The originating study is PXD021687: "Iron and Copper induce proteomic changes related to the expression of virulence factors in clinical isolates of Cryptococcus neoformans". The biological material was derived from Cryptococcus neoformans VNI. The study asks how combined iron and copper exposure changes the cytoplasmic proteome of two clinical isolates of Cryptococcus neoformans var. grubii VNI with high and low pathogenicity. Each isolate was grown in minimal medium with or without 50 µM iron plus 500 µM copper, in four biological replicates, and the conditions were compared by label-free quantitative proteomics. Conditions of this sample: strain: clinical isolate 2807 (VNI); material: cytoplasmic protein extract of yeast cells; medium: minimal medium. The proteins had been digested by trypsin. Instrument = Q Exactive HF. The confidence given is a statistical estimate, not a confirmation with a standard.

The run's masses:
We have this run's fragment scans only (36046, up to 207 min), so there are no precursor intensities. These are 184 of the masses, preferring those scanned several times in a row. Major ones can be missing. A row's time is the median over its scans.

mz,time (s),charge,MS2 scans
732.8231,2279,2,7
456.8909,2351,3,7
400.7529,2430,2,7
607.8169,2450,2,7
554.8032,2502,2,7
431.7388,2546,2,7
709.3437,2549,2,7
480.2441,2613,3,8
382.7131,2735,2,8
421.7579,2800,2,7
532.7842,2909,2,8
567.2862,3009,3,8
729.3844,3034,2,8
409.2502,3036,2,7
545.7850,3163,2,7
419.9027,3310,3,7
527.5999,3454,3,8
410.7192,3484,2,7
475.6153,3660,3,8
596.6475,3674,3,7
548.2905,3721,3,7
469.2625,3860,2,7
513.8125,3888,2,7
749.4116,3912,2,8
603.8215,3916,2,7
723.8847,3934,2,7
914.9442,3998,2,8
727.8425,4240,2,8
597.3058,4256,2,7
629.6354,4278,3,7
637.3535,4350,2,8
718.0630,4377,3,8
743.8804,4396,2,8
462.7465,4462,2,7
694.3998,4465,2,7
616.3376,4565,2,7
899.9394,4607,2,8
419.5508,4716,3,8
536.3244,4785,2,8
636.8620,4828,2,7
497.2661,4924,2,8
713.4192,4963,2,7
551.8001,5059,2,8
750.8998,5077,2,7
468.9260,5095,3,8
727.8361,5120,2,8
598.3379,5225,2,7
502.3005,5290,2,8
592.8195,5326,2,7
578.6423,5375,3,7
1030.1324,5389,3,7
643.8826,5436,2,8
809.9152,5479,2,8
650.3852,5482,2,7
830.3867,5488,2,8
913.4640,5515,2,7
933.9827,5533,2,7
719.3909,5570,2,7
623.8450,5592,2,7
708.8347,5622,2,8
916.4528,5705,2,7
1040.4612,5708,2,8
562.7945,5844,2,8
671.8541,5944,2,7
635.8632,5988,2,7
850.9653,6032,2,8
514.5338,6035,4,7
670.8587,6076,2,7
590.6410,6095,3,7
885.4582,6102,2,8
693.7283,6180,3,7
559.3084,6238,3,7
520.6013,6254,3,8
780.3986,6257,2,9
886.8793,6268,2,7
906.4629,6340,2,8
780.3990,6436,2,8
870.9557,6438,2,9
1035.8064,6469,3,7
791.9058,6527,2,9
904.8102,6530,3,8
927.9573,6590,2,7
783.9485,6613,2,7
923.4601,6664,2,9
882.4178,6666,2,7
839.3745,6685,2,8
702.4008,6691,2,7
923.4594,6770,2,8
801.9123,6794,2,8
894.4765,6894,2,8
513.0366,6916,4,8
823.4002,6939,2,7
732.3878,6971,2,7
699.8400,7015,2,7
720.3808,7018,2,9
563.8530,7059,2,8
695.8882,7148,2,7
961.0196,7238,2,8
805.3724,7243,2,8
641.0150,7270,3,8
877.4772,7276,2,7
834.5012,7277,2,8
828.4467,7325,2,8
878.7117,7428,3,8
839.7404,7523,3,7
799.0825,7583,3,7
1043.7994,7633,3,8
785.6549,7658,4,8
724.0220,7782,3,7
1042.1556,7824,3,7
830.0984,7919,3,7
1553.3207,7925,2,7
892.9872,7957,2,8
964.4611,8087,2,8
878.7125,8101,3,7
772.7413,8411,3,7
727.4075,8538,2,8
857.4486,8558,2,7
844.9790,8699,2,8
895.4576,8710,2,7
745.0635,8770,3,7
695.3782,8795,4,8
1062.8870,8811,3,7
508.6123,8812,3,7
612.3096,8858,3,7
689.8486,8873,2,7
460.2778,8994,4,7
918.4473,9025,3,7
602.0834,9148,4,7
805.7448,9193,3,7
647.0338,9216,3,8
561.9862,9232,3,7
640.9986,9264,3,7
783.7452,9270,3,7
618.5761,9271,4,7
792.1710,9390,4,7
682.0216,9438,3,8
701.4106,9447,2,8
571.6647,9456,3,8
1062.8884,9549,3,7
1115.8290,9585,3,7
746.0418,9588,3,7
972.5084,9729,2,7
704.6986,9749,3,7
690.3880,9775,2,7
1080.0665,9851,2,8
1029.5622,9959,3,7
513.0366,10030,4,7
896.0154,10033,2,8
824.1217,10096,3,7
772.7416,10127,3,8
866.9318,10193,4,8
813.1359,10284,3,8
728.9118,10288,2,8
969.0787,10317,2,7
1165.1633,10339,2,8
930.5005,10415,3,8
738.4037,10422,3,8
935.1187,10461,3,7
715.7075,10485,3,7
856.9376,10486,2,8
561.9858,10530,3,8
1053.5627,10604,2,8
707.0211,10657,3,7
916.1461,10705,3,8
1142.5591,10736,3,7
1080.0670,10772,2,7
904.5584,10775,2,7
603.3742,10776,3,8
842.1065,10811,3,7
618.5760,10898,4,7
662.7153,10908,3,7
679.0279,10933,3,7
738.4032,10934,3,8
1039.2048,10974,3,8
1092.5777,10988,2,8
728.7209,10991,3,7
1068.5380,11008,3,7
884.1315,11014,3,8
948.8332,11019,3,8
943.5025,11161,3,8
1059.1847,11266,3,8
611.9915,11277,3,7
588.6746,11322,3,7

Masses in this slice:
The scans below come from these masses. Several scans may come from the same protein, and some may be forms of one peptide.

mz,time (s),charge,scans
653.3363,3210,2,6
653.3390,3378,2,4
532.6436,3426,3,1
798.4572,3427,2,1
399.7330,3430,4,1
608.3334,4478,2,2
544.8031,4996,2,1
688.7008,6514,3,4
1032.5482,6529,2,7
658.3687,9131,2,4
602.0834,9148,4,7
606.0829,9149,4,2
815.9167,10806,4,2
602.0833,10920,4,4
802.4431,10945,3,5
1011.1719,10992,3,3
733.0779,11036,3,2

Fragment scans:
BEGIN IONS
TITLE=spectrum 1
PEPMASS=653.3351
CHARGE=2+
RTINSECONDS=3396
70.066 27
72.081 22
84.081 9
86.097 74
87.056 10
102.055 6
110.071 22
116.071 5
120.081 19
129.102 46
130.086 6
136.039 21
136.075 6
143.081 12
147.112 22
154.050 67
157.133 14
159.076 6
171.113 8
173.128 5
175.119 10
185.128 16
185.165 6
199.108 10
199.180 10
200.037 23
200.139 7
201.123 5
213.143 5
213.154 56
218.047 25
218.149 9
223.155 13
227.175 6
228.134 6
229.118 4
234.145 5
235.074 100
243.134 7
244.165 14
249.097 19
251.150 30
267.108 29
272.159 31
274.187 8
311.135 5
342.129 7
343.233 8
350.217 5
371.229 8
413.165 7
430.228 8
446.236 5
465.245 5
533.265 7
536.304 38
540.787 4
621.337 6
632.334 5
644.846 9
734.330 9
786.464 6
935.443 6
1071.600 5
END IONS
Hits: {"TGLVSESVSGDVR": "99%"}
Source protein: Fatty acid synthase subunit beta, fungi type (CNAG_02099, J9VVH4)
Explained peaks: 175.12 is y1, 274.19 is y2, 446.24 is y4, 533.27 is y5, 632.33 is y6, 935.44 is y9, 159.08 is b2, 272.16 is b3, 371.23 is b4, 244.17 is a3, 343.23 is a4, 72.08 is Imm-V, 86.10 is Imm-L/I, 102.06 is Imm-E

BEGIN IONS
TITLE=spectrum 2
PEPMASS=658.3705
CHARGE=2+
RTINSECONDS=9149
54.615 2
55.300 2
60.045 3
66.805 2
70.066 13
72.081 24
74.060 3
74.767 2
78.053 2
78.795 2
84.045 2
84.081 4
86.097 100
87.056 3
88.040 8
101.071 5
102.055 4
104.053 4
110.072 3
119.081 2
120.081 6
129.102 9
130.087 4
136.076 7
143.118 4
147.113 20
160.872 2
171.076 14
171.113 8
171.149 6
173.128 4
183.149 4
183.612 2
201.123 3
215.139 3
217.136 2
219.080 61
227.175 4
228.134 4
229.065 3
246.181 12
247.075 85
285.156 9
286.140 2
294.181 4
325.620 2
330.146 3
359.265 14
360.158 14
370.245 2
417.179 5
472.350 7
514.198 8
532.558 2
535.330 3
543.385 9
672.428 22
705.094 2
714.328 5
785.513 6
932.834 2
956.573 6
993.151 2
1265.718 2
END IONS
Hits: {"DMLGNIEALLVK": "99%"}
Source protein: Fatty acid synthase subunit beta, fungi type (CNAG_02099, J9VVH4)
Explained peaks: 147.11 is y1, 246.18 is y2, 359.27 is y3, 472.35 is y4, 543.39 is y5, 672.43 is y6, 785.51 is y7, 956.57 is y9, 535.33 is y10^2+, 247.08 is b2, 360.16 is b3, 417.18 is b4, 129.10 is y1-18, 130.09 is y1-17, 229.07 is b2-18, 514.20 is b5-17, 88.04 is a1, 219.08 is a2, 143.12 is int(LG-28), 171.11 is int(LG), 227.18 is int(LL), 228.13 is int(NI), 285.16 is int(LGN), 72.08 is Imm-V, 84.05 is Imm-E-18, 84.08 is Imm-K-17, 86.10 is Imm-L/I, 87.06 is Imm-N, 102.06 is Imm-E, 104.05 is Imm-M

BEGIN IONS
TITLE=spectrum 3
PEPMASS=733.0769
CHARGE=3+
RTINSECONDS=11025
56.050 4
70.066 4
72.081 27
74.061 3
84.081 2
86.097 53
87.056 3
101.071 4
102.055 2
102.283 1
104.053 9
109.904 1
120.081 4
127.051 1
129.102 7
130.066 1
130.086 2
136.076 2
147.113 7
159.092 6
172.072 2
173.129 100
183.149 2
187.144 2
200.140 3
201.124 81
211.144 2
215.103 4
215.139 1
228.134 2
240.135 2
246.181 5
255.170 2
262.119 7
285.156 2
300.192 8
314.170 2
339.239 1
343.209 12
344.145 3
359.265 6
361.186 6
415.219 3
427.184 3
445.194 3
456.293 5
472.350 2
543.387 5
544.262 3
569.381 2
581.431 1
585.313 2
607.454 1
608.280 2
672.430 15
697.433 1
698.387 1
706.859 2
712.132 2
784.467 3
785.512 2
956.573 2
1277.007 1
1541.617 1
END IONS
Compared with scan 2, the neutral mass is about 881.48 Da heavier. Shared peaks include scan 2's y1, y2, y3, y4, y5, y6, y7 and y9.
Hits: {"TVVDEPIKDMLGNIEALLVK": "99%"}
Source protein: Fatty acid synthase subunit beta, fungi type (CNAG_02099, J9VVH4)
Explained peaks: 147.11 is y1, 74.06 is y1^2+, 246.18 is y2, 359.27 is y3, 472.35 is y4, 543.39 is y5, 672.43 is y6, 785.51 is y7, 956.57 is y9, 201.12 is b2, 300.19 is b3, 415.22 is b4, 544.26 is b5, 706.86 is b13^2+, 129.10 is y1-18, 130.09 is y1-17, 173.13 is a2, 172.07 is int(GN), 183.15 is int(PI-28), 200.14 is int(NI-28), 211.14 is int(PI), 215.10 is int(VD), 228.13 is int(NI), 285.16 is int(LGN), 314.17 is int(VVD), 339.24 is int(PIK), 344.15 is int(VDE), 698.39 is int(PIKDML), 70.07 is Imm-P, 72.08 is Imm-V, 84.08 is Imm-K-17, 86.10 is Imm-L/I, 87.06 is Imm-N, 102.06 is Imm-E, 104.05 is Imm-M

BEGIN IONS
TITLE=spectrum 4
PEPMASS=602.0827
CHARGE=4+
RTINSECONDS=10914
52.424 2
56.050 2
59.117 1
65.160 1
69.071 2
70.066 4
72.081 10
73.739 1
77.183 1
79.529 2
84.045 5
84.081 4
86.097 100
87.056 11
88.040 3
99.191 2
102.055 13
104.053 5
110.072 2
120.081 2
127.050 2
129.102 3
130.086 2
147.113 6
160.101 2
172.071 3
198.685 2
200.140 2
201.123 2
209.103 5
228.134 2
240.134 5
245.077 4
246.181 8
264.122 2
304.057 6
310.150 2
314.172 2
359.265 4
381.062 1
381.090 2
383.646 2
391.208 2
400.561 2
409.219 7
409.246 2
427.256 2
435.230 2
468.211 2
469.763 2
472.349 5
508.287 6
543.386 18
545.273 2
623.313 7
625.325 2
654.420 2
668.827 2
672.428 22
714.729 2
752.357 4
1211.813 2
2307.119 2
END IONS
Relative to scan 3, the neutral mass is about 208.09 Da heavier. The peaks in common include that scan's y1, y2, y3, y4, y5 and y6. Shifted by that mass: that scan's b2 to 409.22 (b4 here), b3 to 508.29 (b5 here), b4 to 623.31 (b6 here), b5 to 752.36 (b7 here).
Hits: {"HATVVDEPIKDMLGNIEALLVK": "99%"}
Source protein: Fatty acid synthase subunit beta, fungi type (CNAG_02099, J9VVH4)
Explained peaks: 147.11 is y1, 246.18 is y2, 359.27 is y3, 472.35 is y4, 543.39 is y5, 672.43 is y6, 209.10 is b2, 310.15 is b3, 409.22 is b4, 508.29 is b5, 623.31 is b6, 752.36 is b7, 668.83 is b12^2+, 129.10 is y1-18, 130.09 is y1-17, 654.42 is y6-18, 391.21 is b4-18, 172.07 is int(GN), 200.14 is int(NI-28), 201.12 is int(TV), 228.13 is int(NI), 245.08 is int(DE), 314.17 is int(VVD), 427.26 is int(IEAL), 70.07 is Imm-P, 72.08 is Imm-V, 84.05 is Imm-E-18, 84.08 is Imm-K-17, 86.10 is Imm-L/I, 87.06 is Imm-N, 88.04 is Imm-D, 102.06 is Imm-E, 104.05 is Imm-M, 110.07 is Imm-H

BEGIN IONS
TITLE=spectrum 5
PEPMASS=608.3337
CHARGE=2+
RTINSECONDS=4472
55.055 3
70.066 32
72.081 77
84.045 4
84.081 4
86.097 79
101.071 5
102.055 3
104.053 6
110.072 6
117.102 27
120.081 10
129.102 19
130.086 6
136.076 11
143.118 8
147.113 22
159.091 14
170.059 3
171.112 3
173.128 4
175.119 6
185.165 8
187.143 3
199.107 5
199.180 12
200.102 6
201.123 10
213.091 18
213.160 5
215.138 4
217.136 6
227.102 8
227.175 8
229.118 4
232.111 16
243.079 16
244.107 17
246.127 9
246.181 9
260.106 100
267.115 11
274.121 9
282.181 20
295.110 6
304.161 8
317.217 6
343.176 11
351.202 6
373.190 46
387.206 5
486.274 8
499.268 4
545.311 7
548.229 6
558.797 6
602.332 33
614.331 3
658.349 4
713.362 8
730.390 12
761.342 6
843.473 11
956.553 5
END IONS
Hits: {"VC(+57.02)ILQGPMAVK": "99%"}
Source protein: Fatty acid synthase subunit beta, fungi type (CNAG_02099, J9VVH4)
Explained peaks: 147.11 is y1, 246.18 is y2, 317.22 is y3, 545.31 is y5, 602.33 is y6, 730.39 is y7, 843.47 is y8, 956.55 is y9, 558.80 is y10^2+, 260.11 is b2, 373.19 is b3, 486.27 is b4, 614.33 is b5, 129.10 is y1-18, 130.09 is y1-17, 713.36 is y7-17, 232.11 is a2, 143.12 is int(AV-28), 171.11 is int(AV), 199.18 is int(IL-28), 227.18 is int(IL), 246.13 is int(C(+57.02)I-28), 274.12 is int(C(+57.02)I), 387.21 is int(C(+57.02)IL), 70.07 is Imm-P, 72.08 is Imm-V, 84.05 is Imm-Q-17, 84.08 is Imm-K-17, 86.10 is Imm-L/I, 101.07 is Imm-Q, 104.05 is Imm-M

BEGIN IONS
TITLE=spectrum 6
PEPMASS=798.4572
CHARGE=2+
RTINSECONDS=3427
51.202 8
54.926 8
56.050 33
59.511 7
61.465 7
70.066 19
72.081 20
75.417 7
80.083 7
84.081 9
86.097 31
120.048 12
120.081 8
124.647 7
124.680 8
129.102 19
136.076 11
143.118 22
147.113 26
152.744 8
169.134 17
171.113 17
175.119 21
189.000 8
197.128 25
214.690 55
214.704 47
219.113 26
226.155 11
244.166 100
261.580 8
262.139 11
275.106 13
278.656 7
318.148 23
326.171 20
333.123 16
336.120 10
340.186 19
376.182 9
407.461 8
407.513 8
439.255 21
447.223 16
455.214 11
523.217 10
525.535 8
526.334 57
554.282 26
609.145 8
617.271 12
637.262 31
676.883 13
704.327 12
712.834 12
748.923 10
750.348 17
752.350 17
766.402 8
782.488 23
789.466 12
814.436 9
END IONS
Hits: {"VPEIDFIGAKPGKPK": "90%"}
Source protein: Fatty acid synthase subunit beta, fungi type (CNAG_02099, J9VVH4)
Explained peaks: 147.11 is y1, 244.17 is y2, 526.33 is y5, 782.49 is y8, 748.92 is y14^2+, 197.13 is b2, 326.17 is b3, 439.26 is b4, 554.28 is b5, 814.44 is b7, 676.88 is b13^2+, 129.10 is y1-18, 226.16 is y2-18, 169.13 is a2, 143.12 is int(IG-28), 171.11 is int(IG), 340.19 is int(PEI), 455.21 is int(PEID), 70.07 is Imm-P, 72.08 is Imm-V, 84.08 is Imm-K-17, 86.10 is Imm-L/I, 120.08 is Imm-F

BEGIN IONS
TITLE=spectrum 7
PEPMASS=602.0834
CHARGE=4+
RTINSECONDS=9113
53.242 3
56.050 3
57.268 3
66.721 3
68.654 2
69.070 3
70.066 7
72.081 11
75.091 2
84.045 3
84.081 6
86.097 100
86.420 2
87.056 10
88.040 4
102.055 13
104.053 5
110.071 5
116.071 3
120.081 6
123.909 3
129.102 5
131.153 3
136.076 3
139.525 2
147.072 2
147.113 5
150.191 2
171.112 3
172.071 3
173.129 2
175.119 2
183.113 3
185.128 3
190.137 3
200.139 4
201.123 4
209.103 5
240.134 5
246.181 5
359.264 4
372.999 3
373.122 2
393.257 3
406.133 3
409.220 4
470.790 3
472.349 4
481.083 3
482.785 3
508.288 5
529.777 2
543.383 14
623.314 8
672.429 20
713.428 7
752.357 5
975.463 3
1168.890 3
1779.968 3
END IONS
The same precursor as scan 4, but 30 min earlier. The peaks in common include scan 4's b6, b7, y1, y2, y3, y4, y5 and y6.
Hits: {"HATVVDEPIKDMLGNIEALLVK": "99%"}
Source protein: Fatty acid synthase subunit beta, fungi type (CNAG_02099, J9VVH4)
Explained peaks: 147.11 is y1, 246.18 is y2, 359.26 is y3, 472.35 is y4, 543.38 is y5, 672.43 is y6, 393.26 is y7^2+, 209.10 is b2, 409.22 is b4, 508.29 is b5, 623.31 is b6, 752.36 is b7, 129.10 is y1-18, 171.11 is int(LG), 172.07 is int(GN), 173.13 is int(TV-28), 183.11 is int(TV-18), 185.13 is int(AL), 201.12 is int(TV), 70.07 is Imm-P, 72.08 is Imm-V, 84.05 is Imm-E-18, 84.08 is Imm-K-17, 86.10 is Imm-L/I, 87.06 is Imm-N, 88.04 is Imm-D, 102.06 is Imm-E, 104.05 is Imm-M, 110.07 is Imm-H

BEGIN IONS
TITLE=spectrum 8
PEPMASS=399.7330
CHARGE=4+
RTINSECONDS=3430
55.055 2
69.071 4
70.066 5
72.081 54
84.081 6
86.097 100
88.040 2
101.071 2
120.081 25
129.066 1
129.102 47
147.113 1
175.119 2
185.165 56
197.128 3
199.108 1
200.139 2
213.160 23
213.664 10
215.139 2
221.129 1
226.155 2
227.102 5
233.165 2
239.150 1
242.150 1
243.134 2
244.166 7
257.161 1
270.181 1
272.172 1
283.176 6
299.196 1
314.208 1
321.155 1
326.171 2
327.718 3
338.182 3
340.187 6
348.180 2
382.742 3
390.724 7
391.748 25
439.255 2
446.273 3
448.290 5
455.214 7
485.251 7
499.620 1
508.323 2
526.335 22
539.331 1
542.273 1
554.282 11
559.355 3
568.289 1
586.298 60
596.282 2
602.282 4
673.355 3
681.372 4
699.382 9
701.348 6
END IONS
The same neutral mass as scan 6, at another charge and at about the same time. The peaks in common include that scan's b2, b3, b4, b5, y1, y2 and y5.
Hits: {"VPEIDFIGAKPGKPK": "99%"}
Source protein: Fatty acid synthase subunit beta, fungi type (CNAG_02099, J9VVH4)
Explained peaks: 147.11 is y1, 244.17 is y2, 526.34 is y5, 327.72 is y6^2+, 391.75 is y8^2+, 448.29 is y9^2+, 299.20 is y9^3+, 499.62 is y14^3+, 197.13 is b2, 326.17 is b3, 439.26 is b4, 554.28 is b5, 701.35 is b6, 129.10 is y1-18, 226.16 is y2-18, 673.36 is a6, 101.07 is int(GA-28), 129.07 is int(GA), 199.11 is int(PE-28), 200.14 is int(AK), 215.14 is int(EI-28), 227.10 is int(PE), 242.15 is int(IGA), 243.13 is int(EI), 257.16 is int(GAK), 283.18 is int(KPG), 340.19 is int(PEI), 455.21 is int(PEID), 602.28 is int(PEIDF), 70.07 is Imm-P, 72.08 is Imm-V, 84.08 is Imm-K-17, 86.10 is Imm-L/I, 88.04 is Imm-D, 120.08 is Imm-F

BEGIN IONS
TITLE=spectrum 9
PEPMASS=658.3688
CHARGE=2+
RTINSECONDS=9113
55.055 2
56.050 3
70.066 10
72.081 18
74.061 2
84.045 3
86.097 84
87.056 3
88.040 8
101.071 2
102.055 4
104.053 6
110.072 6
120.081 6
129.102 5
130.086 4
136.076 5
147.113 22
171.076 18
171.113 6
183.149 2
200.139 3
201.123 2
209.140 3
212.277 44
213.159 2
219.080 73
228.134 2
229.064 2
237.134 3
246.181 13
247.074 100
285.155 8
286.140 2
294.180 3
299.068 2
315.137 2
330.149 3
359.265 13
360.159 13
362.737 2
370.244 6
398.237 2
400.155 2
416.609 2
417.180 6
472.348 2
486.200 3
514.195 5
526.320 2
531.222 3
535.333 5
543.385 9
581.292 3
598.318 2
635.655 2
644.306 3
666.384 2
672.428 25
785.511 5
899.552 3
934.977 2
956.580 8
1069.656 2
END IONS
The same precursor as scan 2. Recurring here: scan 2's y2, y3, y4, y5, y6, y7, y9 and y10^2+.
Hits: {"DMLGNIEALLVK": "99%"}
Source protein: Fatty acid synthase subunit beta, fungi type (CNAG_02099, J9VVH4)
Explained peaks: 147.11 is y1, 246.18 is y2, 359.27 is y3, 472.35 is y4, 543.39 is y5, 672.43 is y6, 785.51 is y7, 899.55 is y8, 956.58 is y9, 1069.66 is y10, 535.33 is y10^2+, 247.07 is b2, 360.16 is b3, 417.18 is b4, 531.22 is b5, 644.31 is b6, 129.10 is y1-18, 130.09 is y1-17, 229.06 is b2-18, 514.20 is b5-17, 88.04 is a1, 219.08 is a2, 171.11 is int(LG), 200.14 is int(NI-28), 213.16 is int(LV), 228.13 is int(NI), 285.16 is int(LGN), 398.24 is int(LGNI), 72.08 is Imm-V, 84.05 is Imm-E-18, 86.10 is Imm-L/I, 87.06 is Imm-N, 102.06 is Imm-E, 104.05 is Imm-M

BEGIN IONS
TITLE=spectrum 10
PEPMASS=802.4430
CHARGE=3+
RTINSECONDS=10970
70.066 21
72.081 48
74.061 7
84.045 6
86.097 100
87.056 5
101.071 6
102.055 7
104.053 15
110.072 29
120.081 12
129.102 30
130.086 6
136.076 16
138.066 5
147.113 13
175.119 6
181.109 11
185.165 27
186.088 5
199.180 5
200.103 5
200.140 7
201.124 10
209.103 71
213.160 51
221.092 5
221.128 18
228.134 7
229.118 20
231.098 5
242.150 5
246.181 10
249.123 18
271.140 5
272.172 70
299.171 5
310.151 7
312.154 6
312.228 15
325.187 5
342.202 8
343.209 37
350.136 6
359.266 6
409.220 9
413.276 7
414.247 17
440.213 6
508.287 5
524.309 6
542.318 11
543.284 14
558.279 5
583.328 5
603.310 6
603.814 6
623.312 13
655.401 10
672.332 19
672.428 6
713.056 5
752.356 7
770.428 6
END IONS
Same neutral mass as scan 7, at another charge, but 31 min later. Recurring here: scan 7's b4, b5, b6, b7, y1, y2, y3 and y6.
Hits: {"HATVVDEPIKDMLGNIEALLVK": "99%"}
Source protein: Fatty acid synthase subunit beta, fungi type (CNAG_02099, J9VVH4)
Explained peaks: 147.11 is y1, 74.06 is y1^2+, 246.18 is y2, 359.27 is y3, 672.43 is y6, 209.10 is b2, 310.15 is b3, 409.22 is b4, 508.29 is b5, 623.31 is b6, 752.36 is b7, 603.31 is b11^2+, 129.10 is y1-18, 130.09 is y1-17, 655.40 is y6-17, 181.11 is a2, 200.14 is int(NI-28), 201.12 is int(TV), 228.13 is int(NI), 70.07 is Imm-P, 72.08 is Imm-V, 84.05 is Imm-E-18, 86.10 is Imm-L/I, 87.06 is Imm-N, 102.06 is Imm-E, 104.05 is Imm-M, 110.07 is Imm-H, 603.81 is b11^2+ iso1
Probable second peptide in the scan: VIVTEIDPINALQAAMAGYEVTTMEEAAPR, 4+, precursor 801.65. Ions: 175.12 is y1, 213.16 is b2, 272.17 is y2, 312.23 is b3, 343.21 is y3, 413.28 is b4, 414.25 is y4, 542.32 is b5, 543.28 is y5, 672.33 is y6, 770.43 is b7

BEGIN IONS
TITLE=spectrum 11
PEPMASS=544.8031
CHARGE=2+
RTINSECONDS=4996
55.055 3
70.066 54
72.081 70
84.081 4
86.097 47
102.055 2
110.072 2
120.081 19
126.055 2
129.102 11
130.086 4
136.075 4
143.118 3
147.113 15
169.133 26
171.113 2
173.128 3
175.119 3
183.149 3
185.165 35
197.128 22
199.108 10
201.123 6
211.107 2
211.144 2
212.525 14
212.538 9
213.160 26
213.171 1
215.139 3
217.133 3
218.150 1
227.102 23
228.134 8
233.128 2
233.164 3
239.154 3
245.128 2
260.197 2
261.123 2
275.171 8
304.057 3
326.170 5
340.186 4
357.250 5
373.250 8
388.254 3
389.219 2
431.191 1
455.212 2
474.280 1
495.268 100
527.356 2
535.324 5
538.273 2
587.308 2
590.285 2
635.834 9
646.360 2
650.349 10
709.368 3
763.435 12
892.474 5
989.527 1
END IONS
Against scan 6, the neutral mass is about 507.31 Da lighter. The peaks in common include that scan's b2, b3 and y1. Moved by the same mass, divided by the ion's charge: scan 6's y14^2+ to 495.27 (y9^2+ here).
Hits: {"VPEIDFIGAK": "99%"}
Source protein: Fatty acid synthase subunit beta, fungi type (CNAG_02099, J9VVH4)
Explained peaks: 147.11 is y1, 218.15 is y2, 275.17 is y3, 388.25 is y4, 535.32 is y5, 650.35 is y6, 763.44 is y7, 892.47 is y8, 989.53 is y9, 495.27 is y9^2+, 197.13 is b2, 326.17 is b3, 129.10 is y1-18, 130.09 is y1-17, 201.12 is y2-17, 169.13 is a2, 143.12 is int(IG-28), 171.11 is int(IG), 199.11 is int(PE-28), 227.10 is int(PE), 340.19 is int(PEI), 389.22 is int(FIGA), 455.21 is int(PEID), 70.07 is Imm-P, 72.08 is Imm-V, 84.08 is Imm-K-17, 86.10 is Imm-L/I, 102.06 is Imm-E, 120.08 is Imm-F

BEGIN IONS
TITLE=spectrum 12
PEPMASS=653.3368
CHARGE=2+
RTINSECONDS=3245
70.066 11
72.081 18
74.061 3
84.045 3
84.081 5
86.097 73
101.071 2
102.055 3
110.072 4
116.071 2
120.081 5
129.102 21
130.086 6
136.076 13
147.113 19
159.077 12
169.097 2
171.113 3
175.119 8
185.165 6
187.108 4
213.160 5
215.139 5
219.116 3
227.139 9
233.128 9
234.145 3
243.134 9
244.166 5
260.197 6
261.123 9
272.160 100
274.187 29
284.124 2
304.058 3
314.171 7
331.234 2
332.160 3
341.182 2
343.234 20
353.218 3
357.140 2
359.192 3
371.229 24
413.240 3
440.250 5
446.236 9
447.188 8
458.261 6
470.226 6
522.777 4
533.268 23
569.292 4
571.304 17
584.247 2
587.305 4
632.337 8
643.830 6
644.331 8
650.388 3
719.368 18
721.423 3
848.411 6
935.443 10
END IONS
The same precursor as scan 1, but 3 min earlier. The peaks in common include scan 1's b3, b4, y1, y2, y4, y5, y6 and y9.
Hits: {"TGLVSESVSGDVR": "99%"}
Source protein: Fatty acid synthase subunit beta, fungi type (CNAG_02099, J9VVH4)
Explained peaks: 175.12 is y1, 274.19 is y2, 446.24 is y4, 533.27 is y5, 632.34 is y6, 719.37 is y7, 848.41 is y8, 935.44 is y9, 159.08 is b2, 272.16 is b3, 371.23 is b4, 458.26 is b5, 587.31 is b6, 353.22 is b4-18, 440.25 is b5-18, 569.29 is b6-18, 74.06 is a1, 244.17 is a3, 343.23 is a4, 644.33 is parent-18^2+, 169.10 is int(VS-18), 171.11 is int(GL), 185.17 is int(LV-28), 187.11 is int(VS), 213.16 is int(LV), 72.08 is Imm-V, 84.05 is Imm-E-18, 86.10 is Imm-L/I, 102.06 is Imm-E

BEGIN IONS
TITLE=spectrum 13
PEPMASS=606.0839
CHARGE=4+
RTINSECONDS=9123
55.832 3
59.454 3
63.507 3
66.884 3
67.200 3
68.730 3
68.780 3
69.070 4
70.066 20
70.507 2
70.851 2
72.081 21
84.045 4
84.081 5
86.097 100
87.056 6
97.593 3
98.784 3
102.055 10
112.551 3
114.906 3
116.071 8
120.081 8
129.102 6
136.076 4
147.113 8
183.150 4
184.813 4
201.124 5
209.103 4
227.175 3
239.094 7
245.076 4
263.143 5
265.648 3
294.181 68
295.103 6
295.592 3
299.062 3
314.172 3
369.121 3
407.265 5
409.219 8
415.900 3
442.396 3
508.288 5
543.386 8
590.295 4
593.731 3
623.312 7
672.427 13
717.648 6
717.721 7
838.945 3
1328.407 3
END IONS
Relative to scan 10, this peptide measures about 16.00 Da heavier. Shared peaks include scan 10's b2, b4, b5, b6, y1 and y6.
Hits: {"HATVVDEPIKDM(+15.99)LGNIEALLVK": "90%"}
Source protein: Fatty acid synthase subunit beta, fungi type (CNAG_02099, J9VVH4)
Explained peaks: 147.11 is y1, 543.39 is y5, 672.43 is y6, 209.10 is b2, 409.22 is b4, 508.29 is b5, 623.31 is b6, 129.10 is y1-18, 201.12 is int(TV), 227.18 is int(LL), 245.08 is int(DE), 314.17 is int(VVD), 70.07 is Imm-P, 72.08 is Imm-V, 84.05 is Imm-E-18, 84.08 is Imm-K-17, 86.10 is Imm-L/I, 87.06 is Imm-N, 102.06 is Imm-E

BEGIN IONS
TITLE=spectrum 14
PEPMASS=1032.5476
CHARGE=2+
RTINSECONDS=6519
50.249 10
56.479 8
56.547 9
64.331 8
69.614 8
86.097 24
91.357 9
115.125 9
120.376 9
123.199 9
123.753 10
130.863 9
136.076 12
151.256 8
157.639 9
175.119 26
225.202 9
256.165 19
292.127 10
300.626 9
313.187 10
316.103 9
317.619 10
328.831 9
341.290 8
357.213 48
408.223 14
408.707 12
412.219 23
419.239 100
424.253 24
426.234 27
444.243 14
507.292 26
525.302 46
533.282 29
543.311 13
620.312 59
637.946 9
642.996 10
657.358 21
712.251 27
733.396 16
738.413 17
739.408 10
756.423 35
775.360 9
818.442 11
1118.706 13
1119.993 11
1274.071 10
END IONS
Hits: {"AALTSVNVVQGAGYISNPFR": "99%"}
Source protein: Fatty acid synthase subunit beta, fungi type (CNAG_02099, J9VVH4)
Explained peaks: 175.12 is y1, 419.24 is y3, 533.28 is y4, 620.31 is y5, 733.40 is y6, 256.17 is b3, 357.21 is b4, 444.24 is b5, 543.31 is b6, 657.36 is b7, 756.42 is b8, 426.23 is b5-18, 525.30 is b6-18, 738.41 is b8-18, 292.13 is int(AGY), 313.19 is int(VNV), 412.22 is int(ISNP), 86.10 is Imm-L/I, 136.08 is Imm-Y

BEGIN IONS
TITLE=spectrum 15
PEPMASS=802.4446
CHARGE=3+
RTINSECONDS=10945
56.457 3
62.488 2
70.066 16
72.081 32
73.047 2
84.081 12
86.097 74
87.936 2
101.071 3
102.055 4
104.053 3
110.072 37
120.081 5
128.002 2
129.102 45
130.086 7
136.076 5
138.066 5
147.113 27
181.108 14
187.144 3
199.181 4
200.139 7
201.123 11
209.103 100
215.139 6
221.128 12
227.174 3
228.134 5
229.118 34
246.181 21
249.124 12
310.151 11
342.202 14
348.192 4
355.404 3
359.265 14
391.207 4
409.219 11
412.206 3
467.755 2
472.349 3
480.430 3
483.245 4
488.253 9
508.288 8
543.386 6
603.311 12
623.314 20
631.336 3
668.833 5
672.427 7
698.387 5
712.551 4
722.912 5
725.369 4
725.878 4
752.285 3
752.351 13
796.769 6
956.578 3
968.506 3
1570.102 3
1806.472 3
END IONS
Same precursor as scan 10 and at about the same time. Recurring here: scan 10's b5, b6, b7, b11^2+, y1, y2, y3 and y6.
Hits: {"HATVVDEPIKDMLGNIEALLVK": "99%"}
Source protein: Fatty acid synthase subunit beta, fungi type (CNAG_02099, J9VVH4)
Explained peaks: 147.11 is y1, 246.18 is y2, 359.27 is y3, 472.35 is y4, 543.39 is y5, 672.43 is y6, 956.58 is y9, 209.10 is b2, 310.15 is b3, 409.22 is b4, 508.29 is b5, 623.31 is b6, 752.35 is b7, 603.31 is b11^2+, 668.83 is b12^2+, 725.37 is b13^2+, 129.10 is y1-18, 130.09 is y1-17, 391.21 is b4-18, 181.11 is a2, 796.77 is parent-17^3+, 199.18 is int(LL-28), 200.14 is int(NI-28), 201.12 is int(TV), 227.17 is int(LL), 228.13 is int(NI), 488.25 is int(IKDM), 698.39 is int(PIKDML), 70.07 is Imm-P, 72.08 is Imm-V, 84.08 is Imm-K-17, 86.10 is Imm-L/I, 102.06 is Imm-E, 104.05 is Imm-M, 110.07 is Imm-H, 725.88 is b13^2+ iso1

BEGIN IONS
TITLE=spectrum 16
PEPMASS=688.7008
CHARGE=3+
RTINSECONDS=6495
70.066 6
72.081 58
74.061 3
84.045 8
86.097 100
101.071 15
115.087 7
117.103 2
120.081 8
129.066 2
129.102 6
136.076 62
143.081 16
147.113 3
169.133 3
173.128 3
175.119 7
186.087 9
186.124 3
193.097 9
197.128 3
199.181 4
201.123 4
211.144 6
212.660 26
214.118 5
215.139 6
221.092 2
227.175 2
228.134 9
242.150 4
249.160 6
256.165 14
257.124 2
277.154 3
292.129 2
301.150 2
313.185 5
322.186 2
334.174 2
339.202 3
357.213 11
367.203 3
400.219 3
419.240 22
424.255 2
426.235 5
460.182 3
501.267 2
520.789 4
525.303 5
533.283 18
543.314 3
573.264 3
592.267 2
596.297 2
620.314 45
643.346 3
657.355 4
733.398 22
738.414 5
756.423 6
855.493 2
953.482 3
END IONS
The same neutral mass as scan 14, at another charge and at about the same time. The peaks in common include that scan's b6, b7, b8, y1, y3, y4, y5 and y6.
Hits: {"AALTSVNVVQGAGYISNPFR": "99%"}
Source protein: Fatty acid synthase subunit beta, fungi type (CNAG_02099, J9VVH4)
Explained peaks: 175.12 is y1, 322.19 is y2, 419.24 is y3, 533.28 is y4, 620.31 is y5, 733.40 is y6, 367.20 is y6^2+, 953.48 is y8, 143.08 is b2, 256.17 is b3, 357.21 is b4, 543.31 is b6, 657.36 is b7, 756.42 is b8, 855.49 is b9, 596.30 is y11-18^2+, 339.20 is b4-18, 426.24 is b5-18, 525.30 is b6-18, 738.41 is b8-18, 115.09 is a2, 129.07 is int(GA), 173.13 is int(IS-28), 186.09 is int(QG), 186.12 is int(VN-28), 193.10 is int(GY-28), 197.13 is int(LT-18), 201.12 is int(IS), 214.12 is int(VN), 215.14 is int(LT), 221.09 is int(GY), 228.13 is int(VQ), 249.16 is int(YI-28), 257.12 is int(QGA), 277.15 is int(YI), 292.13 is int(AGY), 301.15 is int(SVN), 313.19 is int(VNV), 334.17 is int(GYI), 400.22 is int(SVNV), 70.07 is Imm-P, 72.08 is Imm-V, 74.06 is Imm-T, 84.05 is Imm-Q-17, 86.10 is Imm-L/I, 101.07 is Imm-Q, 120.08 is Imm-F, 136.08 is Imm-Y

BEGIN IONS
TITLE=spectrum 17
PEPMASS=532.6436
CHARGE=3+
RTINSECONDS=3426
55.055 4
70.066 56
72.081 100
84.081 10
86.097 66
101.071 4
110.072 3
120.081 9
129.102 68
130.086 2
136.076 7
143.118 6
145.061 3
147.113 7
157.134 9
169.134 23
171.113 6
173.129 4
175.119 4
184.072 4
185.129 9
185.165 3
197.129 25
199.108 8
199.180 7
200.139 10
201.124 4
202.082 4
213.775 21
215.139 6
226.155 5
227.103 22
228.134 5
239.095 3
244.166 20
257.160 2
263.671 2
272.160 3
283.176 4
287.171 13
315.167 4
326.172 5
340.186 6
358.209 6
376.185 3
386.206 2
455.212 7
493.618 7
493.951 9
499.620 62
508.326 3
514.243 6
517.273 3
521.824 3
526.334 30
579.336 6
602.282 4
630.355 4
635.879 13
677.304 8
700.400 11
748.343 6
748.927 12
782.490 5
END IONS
Same neutral mass as scan 8, in a different charge state and at about the same time. Shared peaks include scan 8's b2, b3, y1, y2, y5 and y14^3+.
Hits: {"VPEIDFIGAKPGKPK": "99%"}
Source protein: Fatty acid synthase subunit beta, fungi type (CNAG_02099, J9VVH4)
Explained peaks: 147.11 is y1, 244.17 is y2, 526.33 is y5, 263.67 is y5^2+, 782.49 is y8, 521.82 is y10^2+, 579.34 is y11^2+, 635.88 is y12^2+, 700.40 is y13^2+, 748.93 is y14^2+, 499.62 is y14^3+, 197.13 is b2, 326.17 is b3, 129.10 is y1-18, 130.09 is y1-17, 226.16 is y2-18, 169.13 is a2, 143.12 is int(IG-28), 171.11 is int(IG), 199.11 is int(PE-28), 200.14 is int(AK), 227.10 is int(PE), 257.16 is int(GAK), 283.18 is int(KPG), 340.19 is int(PEI), 376.19 is int(IDF), 455.21 is int(PEID), 602.28 is int(PEIDF), 70.07 is Imm-P, 72.08 is Imm-V, 84.08 is Imm-K-17, 86.10 is Imm-L/I, 120.08 is Imm-F

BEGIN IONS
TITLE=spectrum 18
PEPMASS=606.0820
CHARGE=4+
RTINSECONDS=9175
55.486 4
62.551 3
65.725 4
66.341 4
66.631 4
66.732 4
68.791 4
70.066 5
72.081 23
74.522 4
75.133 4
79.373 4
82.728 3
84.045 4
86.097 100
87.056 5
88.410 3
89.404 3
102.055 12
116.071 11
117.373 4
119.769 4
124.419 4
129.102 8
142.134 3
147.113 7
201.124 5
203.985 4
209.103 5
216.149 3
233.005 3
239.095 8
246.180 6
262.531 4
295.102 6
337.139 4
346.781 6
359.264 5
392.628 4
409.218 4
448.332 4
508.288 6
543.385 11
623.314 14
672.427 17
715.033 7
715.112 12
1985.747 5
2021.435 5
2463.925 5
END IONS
The same precursor as scan 13. Shared peaks include that scan's b2, b4, b5, b6, y1, y5 and y6.
Hits: {"HATVVDEPIKDM(+15.99)LGNIEALLVK": "90%"}
Source protein: Fatty acid synthase subunit beta, fungi type (CNAG_02099, J9VVH4)
Explained peaks: 147.11 is y1, 246.18 is y2, 359.26 is y3, 543.39 is y5, 672.43 is y6, 209.10 is b2, 409.22 is b4, 508.29 is b5, 623.31 is b6, 129.10 is y1-18, 201.12 is int(TV), 70.07 is Imm-P, 72.08 is Imm-V, 84.05 is Imm-E-18, 86.10 is Imm-L/I, 87.06 is Imm-N, 102.06 is Imm-E

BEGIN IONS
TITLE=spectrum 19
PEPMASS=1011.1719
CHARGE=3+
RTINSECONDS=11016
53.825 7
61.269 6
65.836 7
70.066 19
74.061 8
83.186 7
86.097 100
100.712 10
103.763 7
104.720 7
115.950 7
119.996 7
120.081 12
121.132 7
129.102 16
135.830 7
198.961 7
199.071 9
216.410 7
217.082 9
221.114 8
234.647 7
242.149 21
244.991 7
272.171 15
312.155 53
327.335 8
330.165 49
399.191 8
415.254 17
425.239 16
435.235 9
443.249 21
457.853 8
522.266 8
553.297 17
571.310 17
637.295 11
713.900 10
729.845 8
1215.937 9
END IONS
Hits: {"ESLLQSFSDLDKPLPTIESFFDSYPR": "90%"}
Source protein: Fatty acid synthase subunit beta, fungi type (CNAG_02099, J9VVH4)
Explained peaks: 272.17 is y2, 435.24 is y3, 522.27 is y4, 637.30 is y5, 729.85 is y12^2+, 217.08 is b2, 330.17 is b3, 443.25 is b4, 571.31 is b5, 199.07 is b2-18, 312.16 is b3-18, 425.24 is b4-18, 553.30 is b5-18, 415.25 is a4, 242.15 is int(LQ), 70.07 is Imm-P, 74.06 is Imm-T, 86.10 is Imm-L/I, 120.08 is Imm-F

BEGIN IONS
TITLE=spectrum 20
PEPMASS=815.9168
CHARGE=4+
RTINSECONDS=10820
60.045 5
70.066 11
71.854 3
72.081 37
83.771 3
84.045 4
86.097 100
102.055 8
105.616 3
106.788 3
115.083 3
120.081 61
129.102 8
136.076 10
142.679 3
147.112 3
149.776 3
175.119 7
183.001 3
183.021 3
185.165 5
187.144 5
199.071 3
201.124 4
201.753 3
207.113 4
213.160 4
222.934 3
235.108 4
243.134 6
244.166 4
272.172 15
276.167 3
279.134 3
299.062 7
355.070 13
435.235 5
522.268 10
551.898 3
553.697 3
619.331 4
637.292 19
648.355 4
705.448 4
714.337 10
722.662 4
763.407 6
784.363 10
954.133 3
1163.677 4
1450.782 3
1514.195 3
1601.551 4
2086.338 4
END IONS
Compared with scan 19, the neutral mass is about 229.14 Da heavier. Recurring here: scan 19's y2, y3, y4 and y5.
Hits: {"TKESLLQSFSDLDKPLPTIESFFDSYPR": "60%"}
Source protein: Fatty acid synthase subunit beta, fungi type (CNAG_02099, J9VVH4), if the peptide is right
Explained peaks: 175.12 is y1, 272.17 is y2, 435.24 is y3, 522.27 is y4, 637.29 is y5, 784.36 is y6, 201.12 is int(SL), 207.11 is int(SF-28), 235.11 is int(SF), 243.13 is int(IE), 60.05 is Imm-S, 70.07 is Imm-P, 84.05 is Imm-E-18, 86.10 is Imm-L/I, 102.06 is Imm-E, 120.08 is Imm-F, 136.08 is Imm-Y

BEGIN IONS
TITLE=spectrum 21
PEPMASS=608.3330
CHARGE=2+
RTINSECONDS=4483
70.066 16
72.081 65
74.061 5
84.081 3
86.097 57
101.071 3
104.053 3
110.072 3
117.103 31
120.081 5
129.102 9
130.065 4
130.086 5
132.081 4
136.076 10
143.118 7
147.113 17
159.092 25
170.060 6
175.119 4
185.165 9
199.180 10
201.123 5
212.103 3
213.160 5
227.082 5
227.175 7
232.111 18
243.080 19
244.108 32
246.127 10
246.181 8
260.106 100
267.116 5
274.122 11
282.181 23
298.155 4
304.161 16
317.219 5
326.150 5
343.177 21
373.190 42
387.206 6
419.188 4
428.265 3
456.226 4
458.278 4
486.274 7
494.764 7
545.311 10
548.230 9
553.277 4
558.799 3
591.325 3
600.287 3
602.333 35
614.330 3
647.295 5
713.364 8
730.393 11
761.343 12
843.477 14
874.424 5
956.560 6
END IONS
The same precursor as scan 5 and at about the same time. Recurring here: scan 5's y2, y3, y5, y6, y7, y8, y9 and y10^2+.
Hits: {"VC(+57.02)ILQGPMAVK": "99%"}
Source protein: Fatty acid synthase subunit beta, fungi type (CNAG_02099, J9VVH4)
Explained peaks: 147.11 is y1, 246.18 is y2, 317.22 is y3, 545.31 is y5, 602.33 is y6, 730.39 is y7, 843.48 is y8, 956.56 is y9, 558.80 is y10^2+, 260.11 is b2, 373.19 is b3, 486.27 is b4, 614.33 is b5, 129.10 is y1-18, 130.09 is y1-17, 713.36 is y7-17, 232.11 is a2, 458.28 is a4, 199.18 is int(IL-28), 227.18 is int(IL), 246.13 is int(C(+57.02)I-28), 274.12 is int(C(+57.02)I), 387.21 is int(C(+57.02)IL), 70.07 is Imm-P, 72.08 is Imm-V, 84.08 is Imm-K-17, 86.10 is Imm-L/I, 101.07 is Imm-Q, 104.05 is Imm-M

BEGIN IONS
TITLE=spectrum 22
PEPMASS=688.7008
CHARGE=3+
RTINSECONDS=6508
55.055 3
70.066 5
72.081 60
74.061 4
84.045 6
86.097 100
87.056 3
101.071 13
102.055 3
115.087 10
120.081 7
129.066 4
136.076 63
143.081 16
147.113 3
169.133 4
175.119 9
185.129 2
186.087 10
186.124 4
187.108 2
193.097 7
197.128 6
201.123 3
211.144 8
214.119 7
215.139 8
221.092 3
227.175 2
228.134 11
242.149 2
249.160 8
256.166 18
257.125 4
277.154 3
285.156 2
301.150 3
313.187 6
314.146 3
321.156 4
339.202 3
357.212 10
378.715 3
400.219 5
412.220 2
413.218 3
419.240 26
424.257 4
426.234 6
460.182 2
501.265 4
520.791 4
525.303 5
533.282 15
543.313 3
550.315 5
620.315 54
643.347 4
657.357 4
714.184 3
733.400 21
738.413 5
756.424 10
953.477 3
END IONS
The same precursor as scan 16 and at about the same time. Recurring here: scan 16's b7, b8, y1, y3, y4, y5, y6 and y8.
Hits: {"AALTSVNVVQGAGYISNPFR": "99%"}
Source protein: Fatty acid synthase subunit beta, fungi type (CNAG_02099, J9VVH4)
Explained peaks: 175.12 is y1, 419.24 is y3, 533.28 is y4, 620.32 is y5, 733.40 is y6, 953.48 is y8, 143.08 is b2, 256.17 is b3, 357.21 is b4, 543.31 is b6, 657.36 is b7, 756.42 is b8, 339.20 is b4-18, 426.23 is b5-18, 525.30 is b6-18, 738.41 is b8-18, 115.09 is a2, 129.07 is int(GA), 185.13 is int(AL), 186.09 is int(QG), 186.12 is int(VN-28), 187.11 is int(SV), 193.10 is int(GY-28), 197.13 is int(LT-18), 201.12 is int(IS), 214.12 is int(VN), 215.14 is int(LT), 221.09 is int(GY), 228.13 is int(VQ), 249.16 is int(YI-28), 257.13 is int(QGA), 277.15 is int(YI), 285.16 is int(VQG), 301.15 is int(SVN), 313.19 is int(VNV), 314.15 is int(QGAG), 400.22 is int(SVNV), 412.22 is int(ISNP), 70.07 is Imm-P, 72.08 is Imm-V, 74.06 is Imm-T, 84.05 is Imm-Q-17, 86.10 is Imm-L/I, 87.06 is Imm-N, 101.07 is Imm-Q, 120.08 is Imm-F, 136.08 is Imm-Y

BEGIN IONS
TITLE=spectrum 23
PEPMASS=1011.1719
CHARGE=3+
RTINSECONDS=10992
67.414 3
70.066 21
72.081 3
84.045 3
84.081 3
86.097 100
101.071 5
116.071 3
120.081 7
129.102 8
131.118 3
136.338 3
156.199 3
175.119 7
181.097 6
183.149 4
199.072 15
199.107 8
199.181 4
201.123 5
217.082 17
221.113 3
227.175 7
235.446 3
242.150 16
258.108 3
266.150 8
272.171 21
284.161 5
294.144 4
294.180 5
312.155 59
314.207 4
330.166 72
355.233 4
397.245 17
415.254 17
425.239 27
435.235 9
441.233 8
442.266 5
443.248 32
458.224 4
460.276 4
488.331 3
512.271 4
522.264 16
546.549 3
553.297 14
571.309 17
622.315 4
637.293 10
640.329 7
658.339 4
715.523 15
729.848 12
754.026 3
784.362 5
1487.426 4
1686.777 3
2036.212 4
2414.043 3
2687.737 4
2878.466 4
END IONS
Same precursor as scan 19 and at about the same time. The peaks in common include that scan's b3, b4, b5, y2, y3, y4, y5 and y12^2+.
Hits: {"ESLLQSFSDLDKPLPTIESFFDSYPR": "90%"}
Source protein: Fatty acid synthase subunit beta, fungi type (CNAG_02099, J9VVH4)
Explained peaks: 175.12 is y1, 272.17 is y2, 435.24 is y3, 522.26 is y4, 637.29 is y5, 784.36 is y6, 729.85 is y12^2+, 217.08 is b2, 330.17 is b3, 443.25 is b4, 571.31 is b5, 658.34 is b6, 199.07 is b2-18, 312.16 is b3-18, 425.24 is b4-18, 553.30 is b5-18, 640.33 is b6-18, 415.25 is a4, 181.10 is int(PT-18), 199.11 is int(PT), 199.18 is int(LL-28), 201.12 is int(SL), 227.18 is int(LL), 242.15 is int(LQ), 314.21 is int(SLL), 355.23 is int(LLQ), 441.23 is int(PTIE), 442.27 is int(SLLQ), 70.07 is Imm-P, 84.05 is Imm-E-18, 84.08 is Imm-K-17, 86.10 is Imm-L/I, 101.07 is Imm-Q, 120.08 is Imm-F

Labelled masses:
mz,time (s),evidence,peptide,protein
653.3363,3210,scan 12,TGLVSESVSGDVR,"Fatty acid synthase subunit beta, fungi type (J9VVH4)"
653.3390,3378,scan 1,TGLVSESVSGDVR,"Fatty acid synthase subunit beta, fungi type (J9VVH4)"
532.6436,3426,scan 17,VPEIDFIGAKPGKPK,"Fatty acid synthase subunit beta, fungi type (J9VVH4)"
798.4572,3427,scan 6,VPEIDFIGAKPGKPK,"Fatty acid synthase subunit beta, fungi type (J9VVH4)"
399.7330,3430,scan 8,VPEIDFIGAKPGKPK,"Fatty acid synthase subunit beta, fungi type (J9VVH4)"
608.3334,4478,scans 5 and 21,VC(+57.02)ILQGPMAVK,"Fatty acid synthase subunit beta, fungi type (J9VVH4)"
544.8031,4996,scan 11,VPEIDFIGAK,"Fatty acid synthase subunit beta, fungi type (J9VVH4)"
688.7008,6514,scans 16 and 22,AALTSVNVVQGAGYISNPFR,"Fatty acid synthase subunit beta, fungi type (J9VVH4)"
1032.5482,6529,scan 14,AALTSVNVVQGAGYISNPFR,"Fatty acid synthase subunit beta, fungi type (J9VVH4)"
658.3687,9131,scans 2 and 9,DMLGNIEALLVK,"Fatty acid synthase subunit beta, fungi type (J9VVH4)"
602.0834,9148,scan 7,HATVVDEPIKDMLGNIEALLVK,"Fatty acid synthase subunit beta, fungi type (J9VVH4)"
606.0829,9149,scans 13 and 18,HATVVDEPIKDM(+15.99)LGNIEALLVK,"Fatty acid synthase subunit beta, fungi type (J9VVH4)"
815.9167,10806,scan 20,TKESLLQSFSDLDKPLPTIESFFDSYPR (uncertain),"Fatty acid synthase subunit beta, fungi type (J9VVH4), if the peptide is right"
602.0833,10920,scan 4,HATVVDEPIKDMLGNIEALLVK,"Fatty acid synthase subunit beta, fungi type (J9VVH4)"
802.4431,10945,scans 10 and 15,HATVVDEPIKDMLGNIEALLVK,"Fatty acid synthase subunit beta, fungi type (J9VVH4)"
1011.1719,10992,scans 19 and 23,ESLLQSFSDLDKPLPTIESFFDSYPR,"Fatty acid synthase subunit beta, fungi type (J9VVH4)"
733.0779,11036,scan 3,TVVDEPIKDMLGNIEALLVK,"Fatty acid synthase subunit beta, fungi type (J9VVH4)"

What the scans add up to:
- Scans 1, 2, 3, 4, 5, 6, 7, 8, 9, 10, 11, 12, 13, 14, 15, 16, 17, 18, 19, 21, 22 and 23: 9 peptides of Fatty acid synthase subunit beta, fungi type (CNAG_02099, J9VVH4). These scans cover residues 980-1005, 1067-1099, 1113-1140 and 1168-1187 of its 2514 residues. Scan 20 may belong here too.